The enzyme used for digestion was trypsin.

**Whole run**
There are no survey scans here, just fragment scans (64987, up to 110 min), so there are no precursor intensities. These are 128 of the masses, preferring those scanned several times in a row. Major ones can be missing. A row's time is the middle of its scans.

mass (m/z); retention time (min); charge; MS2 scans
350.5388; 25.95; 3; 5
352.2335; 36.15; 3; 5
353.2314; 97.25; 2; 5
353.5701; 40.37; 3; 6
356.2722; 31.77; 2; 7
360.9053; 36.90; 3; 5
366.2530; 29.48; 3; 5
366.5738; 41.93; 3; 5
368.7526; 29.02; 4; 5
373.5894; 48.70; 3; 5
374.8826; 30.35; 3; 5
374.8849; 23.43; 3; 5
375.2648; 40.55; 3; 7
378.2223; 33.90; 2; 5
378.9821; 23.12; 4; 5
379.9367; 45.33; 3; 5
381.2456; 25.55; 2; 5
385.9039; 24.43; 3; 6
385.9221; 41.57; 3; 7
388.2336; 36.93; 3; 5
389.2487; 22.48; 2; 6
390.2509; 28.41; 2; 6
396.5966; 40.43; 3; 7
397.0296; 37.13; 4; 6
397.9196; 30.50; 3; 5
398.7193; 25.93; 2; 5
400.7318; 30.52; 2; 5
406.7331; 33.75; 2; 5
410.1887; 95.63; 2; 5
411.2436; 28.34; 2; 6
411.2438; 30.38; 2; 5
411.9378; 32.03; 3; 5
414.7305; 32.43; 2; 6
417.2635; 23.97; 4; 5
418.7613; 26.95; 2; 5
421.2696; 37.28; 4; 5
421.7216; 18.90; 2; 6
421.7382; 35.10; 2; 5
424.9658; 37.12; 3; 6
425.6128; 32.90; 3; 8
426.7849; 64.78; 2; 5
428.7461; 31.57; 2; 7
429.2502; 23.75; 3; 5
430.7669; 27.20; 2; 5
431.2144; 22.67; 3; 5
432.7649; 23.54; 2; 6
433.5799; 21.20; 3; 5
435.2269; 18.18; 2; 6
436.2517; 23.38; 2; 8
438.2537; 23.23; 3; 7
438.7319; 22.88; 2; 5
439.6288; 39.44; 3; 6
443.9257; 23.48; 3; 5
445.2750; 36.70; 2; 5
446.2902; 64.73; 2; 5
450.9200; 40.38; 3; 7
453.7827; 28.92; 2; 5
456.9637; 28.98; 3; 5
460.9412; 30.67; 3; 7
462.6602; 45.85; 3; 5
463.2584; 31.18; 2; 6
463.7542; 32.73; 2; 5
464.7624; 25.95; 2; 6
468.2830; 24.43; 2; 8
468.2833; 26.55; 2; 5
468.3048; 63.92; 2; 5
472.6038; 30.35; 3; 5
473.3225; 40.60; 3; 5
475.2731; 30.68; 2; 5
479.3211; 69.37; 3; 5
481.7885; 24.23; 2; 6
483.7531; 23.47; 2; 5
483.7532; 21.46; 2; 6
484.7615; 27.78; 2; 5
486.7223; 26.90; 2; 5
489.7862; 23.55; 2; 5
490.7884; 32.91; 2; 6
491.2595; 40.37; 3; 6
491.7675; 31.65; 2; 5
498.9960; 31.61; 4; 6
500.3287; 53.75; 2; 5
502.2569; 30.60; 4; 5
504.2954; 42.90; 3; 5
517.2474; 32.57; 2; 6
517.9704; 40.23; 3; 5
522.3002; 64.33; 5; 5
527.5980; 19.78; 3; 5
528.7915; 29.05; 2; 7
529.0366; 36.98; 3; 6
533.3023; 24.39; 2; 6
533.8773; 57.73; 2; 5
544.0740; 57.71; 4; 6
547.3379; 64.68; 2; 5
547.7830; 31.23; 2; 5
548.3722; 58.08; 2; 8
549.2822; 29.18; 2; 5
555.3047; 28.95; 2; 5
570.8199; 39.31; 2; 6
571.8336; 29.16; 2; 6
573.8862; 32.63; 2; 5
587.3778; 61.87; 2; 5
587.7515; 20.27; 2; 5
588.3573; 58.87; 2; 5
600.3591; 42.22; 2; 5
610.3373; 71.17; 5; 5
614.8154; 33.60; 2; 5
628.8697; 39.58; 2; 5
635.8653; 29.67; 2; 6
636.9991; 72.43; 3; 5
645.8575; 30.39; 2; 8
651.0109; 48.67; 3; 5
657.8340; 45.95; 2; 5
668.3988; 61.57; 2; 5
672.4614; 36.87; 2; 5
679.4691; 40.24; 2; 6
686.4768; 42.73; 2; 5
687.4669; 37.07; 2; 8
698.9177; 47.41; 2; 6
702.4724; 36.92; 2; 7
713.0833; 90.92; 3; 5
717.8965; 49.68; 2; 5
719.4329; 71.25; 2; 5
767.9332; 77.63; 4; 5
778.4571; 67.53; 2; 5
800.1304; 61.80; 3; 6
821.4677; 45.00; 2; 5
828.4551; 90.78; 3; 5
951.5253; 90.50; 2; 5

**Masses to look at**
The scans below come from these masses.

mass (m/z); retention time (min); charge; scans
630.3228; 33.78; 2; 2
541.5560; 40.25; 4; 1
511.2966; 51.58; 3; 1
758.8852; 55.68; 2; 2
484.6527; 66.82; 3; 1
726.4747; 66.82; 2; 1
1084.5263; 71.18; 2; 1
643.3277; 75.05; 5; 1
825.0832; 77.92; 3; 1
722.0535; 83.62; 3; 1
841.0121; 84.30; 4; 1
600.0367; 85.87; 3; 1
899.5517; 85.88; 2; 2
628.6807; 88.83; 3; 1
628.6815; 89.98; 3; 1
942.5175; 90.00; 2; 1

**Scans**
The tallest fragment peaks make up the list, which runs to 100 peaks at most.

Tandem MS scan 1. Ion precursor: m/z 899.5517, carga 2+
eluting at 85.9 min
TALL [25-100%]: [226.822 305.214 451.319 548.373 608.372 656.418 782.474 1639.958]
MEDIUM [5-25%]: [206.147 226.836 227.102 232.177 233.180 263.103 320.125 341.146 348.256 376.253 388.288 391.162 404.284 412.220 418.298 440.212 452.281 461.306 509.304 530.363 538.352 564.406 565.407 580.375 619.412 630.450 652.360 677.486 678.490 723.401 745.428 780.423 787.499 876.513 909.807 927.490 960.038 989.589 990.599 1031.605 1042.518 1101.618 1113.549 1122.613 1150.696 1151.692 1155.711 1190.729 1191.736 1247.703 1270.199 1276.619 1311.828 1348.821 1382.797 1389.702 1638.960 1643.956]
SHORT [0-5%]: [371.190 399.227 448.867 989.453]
Interpreted peaks: {"305.21": "intact tag", "451.32": "y(1)", "452.28": "b(1)", "509.30": "b(2)", "564.41": "y(2)", "580.38": "a(3)", "608.37": "b(3)", "677.49": "y(3)", "1190.73": "y(8)"}
Rank 1: [TMTpro]-FGVPTVTDIIK[TMTpro]
Probability: 0.90

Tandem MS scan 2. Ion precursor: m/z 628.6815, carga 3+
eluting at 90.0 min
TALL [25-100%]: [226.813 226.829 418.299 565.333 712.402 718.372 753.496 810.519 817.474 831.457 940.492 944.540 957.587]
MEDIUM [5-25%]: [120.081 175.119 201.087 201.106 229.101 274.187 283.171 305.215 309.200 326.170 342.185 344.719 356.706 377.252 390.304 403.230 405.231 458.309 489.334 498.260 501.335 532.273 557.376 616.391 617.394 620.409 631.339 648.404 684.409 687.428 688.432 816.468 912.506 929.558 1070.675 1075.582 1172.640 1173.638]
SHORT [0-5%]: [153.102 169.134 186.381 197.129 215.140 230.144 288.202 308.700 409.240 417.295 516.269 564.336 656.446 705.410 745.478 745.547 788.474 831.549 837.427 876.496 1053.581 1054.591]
Interpreted peaks: {"120.08": "imm. F", "175.12": "y(1)", "201.11": "PM-CO internal", "229.10": "PM internal", "274.19": "y(2)", "305.22": "intact tag", "342.19": "PMI internal", "390.30": "a(1)", "403.23": "y(3)", "418.30": "b(1)", "501.34": "b(2)-CH4SO", "532.27": "y(4)", "565.33": "b(2)", "631.34": "y(5)", "648.40": "b(3)-CH4SO", "684.41": "a(3)", "712.40": "b(3)", "718.37": "y(6)", "831.46": "y(7)", "876.50": "b(5)-CH4SO", "912.51": "a(5)", "940.49": "b(5)", "944.54": "y(8)", "1053.58": "b(6)", "1054.59": "b(6) isotope", "1075.58": "y(9)", "1172.64": "y(10)", "1173.64": "y(10) isotope"}
Rank 1: [TMTpro]-IM[Oxidation]FPMIISVEEVR
Probability: 0.99

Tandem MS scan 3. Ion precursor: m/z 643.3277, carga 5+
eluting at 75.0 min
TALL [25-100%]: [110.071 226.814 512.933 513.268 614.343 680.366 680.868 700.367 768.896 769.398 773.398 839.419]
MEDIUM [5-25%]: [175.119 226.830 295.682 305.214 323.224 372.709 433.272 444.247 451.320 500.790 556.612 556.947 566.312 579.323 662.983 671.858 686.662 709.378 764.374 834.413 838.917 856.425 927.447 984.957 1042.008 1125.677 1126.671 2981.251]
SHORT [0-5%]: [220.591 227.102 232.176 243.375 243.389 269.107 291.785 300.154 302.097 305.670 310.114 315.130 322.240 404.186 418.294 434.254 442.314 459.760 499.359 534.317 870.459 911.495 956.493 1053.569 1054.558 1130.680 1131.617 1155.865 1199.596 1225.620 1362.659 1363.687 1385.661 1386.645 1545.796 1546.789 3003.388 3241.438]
Interpreted peaks: {"110.07": "imm. H", "175.12": "y(1)", "227.10": "PE internal", "269.11": "MH internal", "295.68": "b(2)++", "300.15": "VEA internal", "302.10": "DGE internal", "305.21": "intact tag", "310.11": "HGD internal", "315.13": "GDAA internal", "372.71": "y(6)++", "404.19": "y(3)", "434.25": "b(1)", "444.25": "b(5)++", "500.79": "b(6)++", "512.93": "y(14)+++", "513.27": "y(14)+++ isotope", "556.61": "y(15)+++", "556.95": "y(15)+++ isotope", "566.31": "b(7)++", "614.34": "y(11)++", "671.86": "y(12)++", "680.37": "b(9)++", "680.87": "b(9)++ isotope", "700.37": "y(13)++", "768.90": "y(14)++", "769.40": "y(14)++ isotope", "773.40": "b(11)++", "834.41": "y(15)++", "838.92": "b(12)++", "839.42": "b(12)++ isotope", "856.43": "y(7)-NH3", "870.46": "b(5)-NH3", "927.45": "y(17)++", "984.96": "y(18)++", "1131.62": "b(7)", "1545.80": "b(11)", "1546.79": "b(11) isotope"}
Rank 1: [TMTpro]-ERAPELMIDGEMHGDAALVEAIRNDR
Probability: 0.99

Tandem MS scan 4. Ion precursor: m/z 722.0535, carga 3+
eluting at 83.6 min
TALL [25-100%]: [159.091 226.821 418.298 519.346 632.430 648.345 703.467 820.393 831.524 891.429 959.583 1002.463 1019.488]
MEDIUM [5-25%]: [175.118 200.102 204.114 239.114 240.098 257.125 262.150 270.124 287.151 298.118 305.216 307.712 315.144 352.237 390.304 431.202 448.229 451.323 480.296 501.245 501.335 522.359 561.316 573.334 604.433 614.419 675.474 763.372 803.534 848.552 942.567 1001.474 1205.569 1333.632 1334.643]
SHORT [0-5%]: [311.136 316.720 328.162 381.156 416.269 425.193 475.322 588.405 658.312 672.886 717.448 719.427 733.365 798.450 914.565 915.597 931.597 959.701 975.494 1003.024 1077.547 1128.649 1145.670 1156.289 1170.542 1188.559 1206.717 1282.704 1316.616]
Interpreted peaks: {"159.09": "imm. W", "175.12": "y(1)", "200.10": "AQ internal", "257.13": "QQ internal", "262.15": "y(2)", "287.15": "QW-CO internal", "305.22": "intact tag", "315.14": "QW internal", "328.16": "AQQ internal", "390.30": "a(1)", "418.30": "b(1)", "431.20": "y(3)-NH3", "448.23": "y(3)", "501.25": "y(9)-H2O++", "501.34": "b(2)-H2O", "519.35": "b(2)", "561.32": "y(4)", "604.43": "a(3)", "614.42": "b(3)-H2O", "632.43": "b(3)", "648.35": "y(5)", "658.31": "y(11)-H2O++", "675.47": "a(4)", "703.47": "b(4)", "763.37": "y(6)", "803.53": "a(5)", "820.39": "y(7)", "831.52": "b(5)", "891.43": "y(8)", "959.58": "b(6)", "1001.47": "y(9)-H2O", "1002.46": "y(9)-NH3", "1019.49": "y(9)", "1145.67": "b(7)", "1205.57": "y(10)", "1333.63": "y(11)", "1334.64": "y(11) isotope"}
Rank 1: [TMTpro]-ITLAQQWQAGDSIWSR
Probability: 0.99

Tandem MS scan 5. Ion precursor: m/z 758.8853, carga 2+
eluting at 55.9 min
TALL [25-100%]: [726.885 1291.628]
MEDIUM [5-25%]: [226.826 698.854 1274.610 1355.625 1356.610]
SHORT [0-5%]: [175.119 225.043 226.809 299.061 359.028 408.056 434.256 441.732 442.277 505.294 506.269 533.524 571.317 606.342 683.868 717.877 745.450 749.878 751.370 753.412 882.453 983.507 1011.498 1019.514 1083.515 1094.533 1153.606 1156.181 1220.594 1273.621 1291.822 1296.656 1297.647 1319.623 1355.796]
Interpreted peaks: none made
Rank 1: unidentified

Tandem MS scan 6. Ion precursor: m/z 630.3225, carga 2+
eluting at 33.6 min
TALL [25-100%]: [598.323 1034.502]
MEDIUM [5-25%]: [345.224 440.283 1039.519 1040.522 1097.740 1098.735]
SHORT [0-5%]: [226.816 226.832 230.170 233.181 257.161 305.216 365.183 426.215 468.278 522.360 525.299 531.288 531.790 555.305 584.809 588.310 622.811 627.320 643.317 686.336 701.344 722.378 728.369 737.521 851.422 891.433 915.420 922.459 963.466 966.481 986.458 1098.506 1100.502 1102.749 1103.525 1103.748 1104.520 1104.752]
Interpreted peaks: {"257.16": "y(2)-NH3", "305.22": "intact tag", "345.22": "y(3)", "440.28": "a(1)", "468.28": "b(1)", "525.30": "b(2)", "531.29": "y(5)", "588.31": "y(6)", "598.32": "p-CH4SO++", "722.38": "b(5)-CH4SO", "728.37": "y(8)-CH4SO", "851.42": "b(6)-CH4SO", "915.42": "b(6)", "922.46": "b(7)-CH4SO", "986.46": "b(7)"}
Rank 1: [TMTpro]-YGM[Oxidation]GGEAVR
Probability: 0.90

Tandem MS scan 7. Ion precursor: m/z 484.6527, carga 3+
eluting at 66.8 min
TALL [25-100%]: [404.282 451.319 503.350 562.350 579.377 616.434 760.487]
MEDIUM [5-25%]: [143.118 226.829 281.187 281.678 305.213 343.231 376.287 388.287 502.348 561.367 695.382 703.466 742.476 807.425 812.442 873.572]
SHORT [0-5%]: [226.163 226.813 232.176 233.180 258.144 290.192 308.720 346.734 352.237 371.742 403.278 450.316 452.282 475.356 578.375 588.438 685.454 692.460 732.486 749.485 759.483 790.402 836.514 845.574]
Interpreted peaks: {"226.16": "y(1)++", "258.14": "ISG internal", "281.68": "y(2)-NH3++", "290.19": "y(2)++", "305.21": "intact tag", "346.73": "y(3)++", "376.29": "a(1)", "404.28": "b(1)", "451.32": "y(1)", "475.36": "a(2)", "503.35": "b(2)", "561.37": "y(2)-H2O", "562.35": "y(2)-NH3", "579.38": "y(2)", "588.44": "a(3)", "616.43": "b(3)", "685.45": "b(4)-H2O", "692.46": "y(3)", "703.47": "b(4)", "742.48": "b(5)-H2O", "749.49": "y(4)", "760.49": "b(5)", "836.51": "y(5)", "845.57": "a(6)", "873.57": "b(6)"}
Rank 1: [TMTpro]-VVISGLQK[TMTpro]
Probability: 0.99

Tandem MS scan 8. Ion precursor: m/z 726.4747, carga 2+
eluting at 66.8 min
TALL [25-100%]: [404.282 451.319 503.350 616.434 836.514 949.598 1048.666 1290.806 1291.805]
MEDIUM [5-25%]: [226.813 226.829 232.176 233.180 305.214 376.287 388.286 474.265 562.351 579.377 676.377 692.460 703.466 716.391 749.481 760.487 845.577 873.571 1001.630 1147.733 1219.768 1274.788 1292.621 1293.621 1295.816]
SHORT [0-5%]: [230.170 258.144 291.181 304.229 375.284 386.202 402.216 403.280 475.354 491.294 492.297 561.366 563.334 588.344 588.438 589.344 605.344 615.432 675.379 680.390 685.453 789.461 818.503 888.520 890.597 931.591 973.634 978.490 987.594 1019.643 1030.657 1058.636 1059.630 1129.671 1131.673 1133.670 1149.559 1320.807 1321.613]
The same neutral mass as scan 7, at another charge and at about the same time. Recurring here: that scan's b(4), b(5), b(6), y(1), y(2), y(3), y(4) and y(5).
Interpreted peaks: {"258.14": "ISG internal", "305.21": "intact tag", "376.29": "a(1)", "386.20": "SGLQ internal", "404.28": "b(1)", "451.32": "y(1)", "475.35": "a(2)", "503.35": "b(2)", "561.37": "y(2)-H2O", "562.35": "y(2)-NH3", "579.38": "y(2)", "588.44": "a(3)", "616.43": "b(3)", "685.45": "b(4)-H2O", "692.46": "y(3)", "703.47": "b(4)", "749.48": "y(4)", "760.49": "b(5)", "818.50": "y(5)-H2O", "836.51": "y(5)", "845.58": "a(6)", "873.57": "b(6)", "931.59": "y(6)-H2O", "949.60": "y(6)", "973.63": "a(7)", "1001.63": "b(7)", "1030.66": "y(7)-H2O", "1048.67": "y(7)"}
Rank 1: [TMTpro]-VVISGLQK[TMTpro]
Probability: 0.99

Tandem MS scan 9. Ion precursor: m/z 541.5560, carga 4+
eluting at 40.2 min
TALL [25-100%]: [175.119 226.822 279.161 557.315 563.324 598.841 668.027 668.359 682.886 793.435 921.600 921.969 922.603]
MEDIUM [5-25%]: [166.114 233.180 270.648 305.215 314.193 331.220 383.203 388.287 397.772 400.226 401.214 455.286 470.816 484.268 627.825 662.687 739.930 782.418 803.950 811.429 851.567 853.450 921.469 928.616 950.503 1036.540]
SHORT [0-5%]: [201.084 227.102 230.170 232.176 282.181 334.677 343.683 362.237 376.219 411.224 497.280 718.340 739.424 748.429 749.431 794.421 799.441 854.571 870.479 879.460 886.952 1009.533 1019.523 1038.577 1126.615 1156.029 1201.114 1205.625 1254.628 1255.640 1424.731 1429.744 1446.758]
Interpreted peaks: {"166.11": "y(2)++", "175.12": "y(1)", "227.10": "EP internal", "270.65": "y(4)-NH3++", "279.16": "y(4)++", "282.18": "PAL internal", "305.22": "intact tag", "314.19": "y(2)-NH3", "331.22": "y(2)", "334.68": "y(5)-H2O++", "343.68": "y(5)++", "362.24": "b(1)", "383.20": "PER internal", "397.77": "b(2)++", "400.23": "y(6)++", "411.22": "PALE internal", "455.29": "b(3)++", "484.27": "y(8)++", "557.32": "y(4)", "563.32": "b(5)++", "598.84": "b(6)++", "627.83": "y(11)++", "682.89": "b(8)++", "739.42": "b(9)++", "782.42": "y(6)-NH3", "799.44": "y(6)", "803.95": "b(10)++", "853.45": "y(7)-NH3", "870.48": "y(7)", "950.50": "y(8)-NH3", "1038.58": "y(9)"}
Rank 1: [TMTpro]-GK[TMTpro]DESAPALEPERR
Probability: 0.99

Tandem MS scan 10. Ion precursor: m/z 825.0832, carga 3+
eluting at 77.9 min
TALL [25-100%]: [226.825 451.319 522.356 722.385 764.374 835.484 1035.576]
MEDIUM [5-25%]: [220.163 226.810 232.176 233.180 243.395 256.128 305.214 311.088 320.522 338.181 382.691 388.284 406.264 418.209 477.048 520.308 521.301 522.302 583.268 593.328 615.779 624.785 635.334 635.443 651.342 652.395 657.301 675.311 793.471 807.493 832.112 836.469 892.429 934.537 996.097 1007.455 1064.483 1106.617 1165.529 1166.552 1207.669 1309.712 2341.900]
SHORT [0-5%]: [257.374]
Interpreted peaks: {"305.21": "intact tag", "338.18": "y(2)", "406.26": "b(1)", "520.31": "b(2)", "522.30": "y(4)", "635.33": "b(3)", "651.34": "y(5)", "722.39": "y(6)", "764.37": "b(4)", "892.43": "b(6)", "934.54": "y(8)", "1007.46": "b(7)", "1035.58": "y(9)", "1064.48": "b(8)", "1106.62": "y(10)", "1165.53": "b(9)", "1207.67": "y(11)"}
Rank 1: [TMTpro]-TNDEAGDGTTTATVLAQ[Deamidated]AIYR
Probability: 0.99

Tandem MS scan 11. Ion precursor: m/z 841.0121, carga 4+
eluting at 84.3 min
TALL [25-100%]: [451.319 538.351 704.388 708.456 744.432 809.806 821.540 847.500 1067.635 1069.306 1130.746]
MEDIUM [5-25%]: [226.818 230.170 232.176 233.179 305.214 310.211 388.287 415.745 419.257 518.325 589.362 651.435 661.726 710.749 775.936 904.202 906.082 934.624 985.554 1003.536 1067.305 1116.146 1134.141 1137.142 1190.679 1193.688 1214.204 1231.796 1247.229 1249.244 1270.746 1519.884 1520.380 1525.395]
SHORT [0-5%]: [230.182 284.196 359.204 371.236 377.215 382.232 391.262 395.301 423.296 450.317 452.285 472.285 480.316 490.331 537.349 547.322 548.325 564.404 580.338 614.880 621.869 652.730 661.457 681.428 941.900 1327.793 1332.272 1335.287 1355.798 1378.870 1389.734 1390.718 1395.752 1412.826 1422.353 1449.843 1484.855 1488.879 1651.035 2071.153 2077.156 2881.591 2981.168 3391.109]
Interpreted peaks: {"284.20": "LIG internal", "305.21": "intact tag", "310.21": "PVL internal", "391.26": "a(1)", "419.26": "b(1)", "423.30": "PVLI internal", "451.32": "y(1)", "480.32": "PVLIG internal", "490.33": "a(2)", "518.33": "b(2)", "538.35": "y(2)", "589.36": "b(3)", "651.44": "y(3)", "661.73": "b(10)+++", "681.43": "y(10)-NH3++", "704.39": "b(4)", "708.46": "y(4)", "710.75": "b(11)+++", "744.43": "b(12)+++", "775.94": "b(9)++", "809.81": "b(14)+++", "821.54": "y(5)", "847.50": "b(15)+++", "904.20": "b(17)+++", "906.08": "y(11)++", "934.62": "y(6)", "941.90": "b(18)+++", "1003.54": "b(7)", "1116.15": "b(12)++", "1130.75": "y(8)", "1214.20": "b(14)++", "1231.80": "y(9)", "1270.75": "b(15)++", "1355.80": "b(17)++", "1378.87": "y(10)", "1422.35": "y(18)++"}
Rank 1: [TMTpro]-NVADALDK[TMTpro]DK[TMTpro]FTPVLIGISK[TMTpro]
Probability: 0.99

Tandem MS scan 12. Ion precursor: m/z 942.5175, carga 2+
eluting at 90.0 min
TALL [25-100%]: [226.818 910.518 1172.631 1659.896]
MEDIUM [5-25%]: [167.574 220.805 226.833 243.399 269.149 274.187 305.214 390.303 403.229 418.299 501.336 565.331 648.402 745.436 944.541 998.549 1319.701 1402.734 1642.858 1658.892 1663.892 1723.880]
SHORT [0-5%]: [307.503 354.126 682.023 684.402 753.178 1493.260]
Same neutral mass as scan 2, in a different charge state and at about the same time. Shared peaks include that scan's b(1), b(2), y(2), y(3), y(8) and y(10).
Interpreted peaks: {"274.19": "y(2)", "305.21": "intact tag", "390.30": "a(1)", "403.23": "y(3)", "418.30": "b(1)", "501.34": "b(2)-CH4SO", "565.33": "b(2)", "648.40": "b(3)-CH4SO", "684.40": "a(3)", "910.52": "p-CH4SO++", "944.54": "y(8)", "1172.63": "y(10)", "1319.70": "y(11)", "1402.73": "y(12)-CH4SO"}
Rank 1: [TMTpro]-IM[Oxidation]FPMIISVEEVR
Probability: 0.99

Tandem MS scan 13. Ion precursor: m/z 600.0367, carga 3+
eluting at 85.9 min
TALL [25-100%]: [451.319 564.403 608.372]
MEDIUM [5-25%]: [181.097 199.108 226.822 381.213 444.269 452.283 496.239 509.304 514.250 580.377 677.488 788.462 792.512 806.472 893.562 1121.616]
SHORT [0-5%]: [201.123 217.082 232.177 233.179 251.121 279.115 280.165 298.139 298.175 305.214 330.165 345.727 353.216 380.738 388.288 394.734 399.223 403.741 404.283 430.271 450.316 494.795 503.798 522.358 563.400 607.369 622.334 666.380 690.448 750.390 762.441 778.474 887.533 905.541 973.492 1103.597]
Same neutral mass as scan 1, in a different charge state and at about the same time. The peaks in common include that scan's b(1), b(2), b(3), y(1), y(2) and y(3).
Interpreted peaks: {"181.10": "PT-H2O internal", "199.11": "PT internal", "201.12": "TV internal", "217.08": "TD internal", "280.17": "VPT-H2O internal", "298.18": "VPT internal", "305.21": "intact tag", "330.17": "TDI internal", "399.22": "PTVT internal", "451.32": "y(1)", "452.28": "b(1)", "509.30": "b(2)", "514.25": "PTVTD internal", "564.40": "y(2)", "580.38": "a(3)", "608.37": "b(3)", "677.49": "y(3)", "778.47": "a(5)", "788.46": "b(5)-H2O", "792.51": "y(4)", "806.47": "b(5)", "887.53": "b(6)-H2O", "893.56": "y(5)", "905.54": "b(6)", "1103.60": "b(8)-H2O", "1121.62": "b(8)"}
Rank 1: [TMTpro]-FGVPTVTDIIK[TMTpro]
Probability: 0.99

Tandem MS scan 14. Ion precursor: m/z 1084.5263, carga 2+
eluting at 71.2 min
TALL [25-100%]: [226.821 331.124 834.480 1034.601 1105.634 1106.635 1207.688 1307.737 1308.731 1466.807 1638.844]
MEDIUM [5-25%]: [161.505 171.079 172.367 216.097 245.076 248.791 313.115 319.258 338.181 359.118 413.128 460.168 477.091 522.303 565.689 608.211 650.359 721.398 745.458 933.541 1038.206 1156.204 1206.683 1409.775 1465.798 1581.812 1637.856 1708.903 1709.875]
Interpreted peaks: {"216.10": "b(2)", "245.08": "DE internal", "313.12": "b(3)-H2O", "331.12": "b(3)", "338.18": "y(2)", "359.12": "NDE internal", "460.17": "b(4)", "522.30": "y(4)", "650.36": "y(5)", "721.40": "y(6)", "834.48": "y(7)", "933.54": "y(8)", "1034.60": "y(9)", "1105.63": "y(10)", "1106.64": "y(10) isotope", "1206.68": "y(11)", "1307.74": "y(12)", "1465.80": "y(14)", "1466.81": "y(14) isotope", "1637.86": "y(16)", "1708.90": "y(17)"}
Rank 1: TNDEAGDGTTTATVLAQAIYR
Probability: 0.99

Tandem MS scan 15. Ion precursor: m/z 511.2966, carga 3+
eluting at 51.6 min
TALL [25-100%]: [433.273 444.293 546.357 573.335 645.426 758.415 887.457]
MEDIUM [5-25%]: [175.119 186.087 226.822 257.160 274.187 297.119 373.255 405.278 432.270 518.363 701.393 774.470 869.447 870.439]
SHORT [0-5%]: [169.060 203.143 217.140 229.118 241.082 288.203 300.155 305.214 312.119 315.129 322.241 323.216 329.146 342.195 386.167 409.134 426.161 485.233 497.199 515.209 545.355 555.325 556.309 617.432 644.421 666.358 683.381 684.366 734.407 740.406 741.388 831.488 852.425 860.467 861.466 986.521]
Interpreted peaks: {"175.12": "y(1)", "186.09": "GQ internal", "229.12": "VE internal", "257.16": "y(2)-NH3", "274.19": "y(2)", "297.12": "EGQ-H2O internal", "300.16": "EAV internal", "305.21": "intact tag", "315.13": "EGQ internal", "329.15": "QEA internal", "342.20": "y(6)-H2O++", "373.26": "y(3)", "386.17": "GQEA internal", "405.28": "a(1)", "433.27": "b(1)", "444.29": "y(4)", "518.36": "a(2)", "546.36": "b(2)", "555.33": "y(5)-H2O", "556.31": "y(5)-NH3", "573.34": "y(5)", "617.43": "a(3)", "645.43": "b(3)", "683.38": "y(6)-H2O", "684.37": "y(6)-NH3", "701.39": "y(6)", "740.41": "y(7)-H2O", "741.39": "y(7)-NH3", "758.42": "y(7)", "774.47": "b(4)", "831.49": "b(5)", "869.45": "y(8)-H2O", "870.44": "y(8)-NH3", "887.46": "y(8)", "986.52": "y(9)"}
Rank 1: [TMTpro]-QLVEGQEAVVR
Probability: 0.99

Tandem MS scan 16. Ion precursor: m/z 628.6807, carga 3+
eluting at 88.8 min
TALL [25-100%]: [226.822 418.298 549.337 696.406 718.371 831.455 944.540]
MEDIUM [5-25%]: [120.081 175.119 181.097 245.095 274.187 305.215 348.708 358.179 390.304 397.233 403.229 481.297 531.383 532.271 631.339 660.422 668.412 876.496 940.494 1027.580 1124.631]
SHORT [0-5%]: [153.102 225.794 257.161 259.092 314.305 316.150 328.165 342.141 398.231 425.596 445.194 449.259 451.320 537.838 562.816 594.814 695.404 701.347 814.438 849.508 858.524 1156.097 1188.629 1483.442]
The same neutral mass as scan 12, at another charge. A modification may sit on another residue here, which would move the fragments between the two sites. Recurring here: scan 12's b(1), y(2), y(3) and y(8).
Interpreted peaks: {"120.08": "imm. F", "175.12": "y(1)", "245.10": "PM[Oxidation] internal", "257.16": "y(2)-NH3", "259.09": "EE internal", "274.19": "y(2)", "305.22": "intact tag", "316.15": "SVE internal", "358.18": "PM[Oxidation]I internal", "390.30": "a(1)", "403.23": "y(3)", "418.30": "b(1)", "445.19": "SVEE internal", "532.27": "y(4)", "549.34": "b(2)", "562.82": "y(10)-CH4SO++", "594.81": "y(10)++", "631.34": "y(5)", "668.41": "a(3)", "696.41": "b(3)", "701.35": "y(6)-NH3", "718.37": "y(6)", "831.46": "y(7)", "876.50": "b(5)-CH4SO", "940.49": "b(5)", "944.54": "y(8)", "1027.58": "y(9)-CH4SO", "1124.63": "y(10)-CH4SO", "1188.63": "y(10)"}
Rank 1: [TMTpro]-IMFPM[Oxidation]IISVEEVR
Probability: 0.99

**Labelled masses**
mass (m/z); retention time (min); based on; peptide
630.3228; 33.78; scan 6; [TMTpro]-YGM[Oxidation]GGEAVR
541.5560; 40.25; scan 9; [TMTpro]-GK[TMTpro]DESAPALEPERR
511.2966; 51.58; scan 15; [TMTpro]-QLVEGQEAVVR
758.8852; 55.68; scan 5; unknown
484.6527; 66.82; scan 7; [TMTpro]-VVISGLQK[TMTpro]
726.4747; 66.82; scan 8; [TMTpro]-VVISGLQK[TMTpro]
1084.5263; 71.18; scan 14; TNDEAGDGTTTATVLAQAIYR
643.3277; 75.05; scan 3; [TMTpro]-ERAPELMIDGEMHGDAALVEAIRNDR
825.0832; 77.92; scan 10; [TMTpro]-TNDEAGDGTTTATVLAQ[Deamidated]AIYR
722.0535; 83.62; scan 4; [TMTpro]-ITLAQQWQAGDSIWSR
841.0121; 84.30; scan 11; [TMTpro]-NVADALDK[TMTpro]DK[TMTpro]FTPVLIGISK[TMTpro]
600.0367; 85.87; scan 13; [TMTpro]-FGVPTVTDIIK[TMTpro]
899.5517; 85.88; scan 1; [TMTpro]-FGVPTVTDIIK[TMTpro]
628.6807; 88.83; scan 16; [TMTpro]-IMFPM[Oxidation]IISVEEVR
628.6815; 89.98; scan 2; [TMTpro]-IM[Oxidation]FPMIISVEEVR
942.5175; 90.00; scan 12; [TMTpro]-IM[Oxidation]FPMIISVEEVR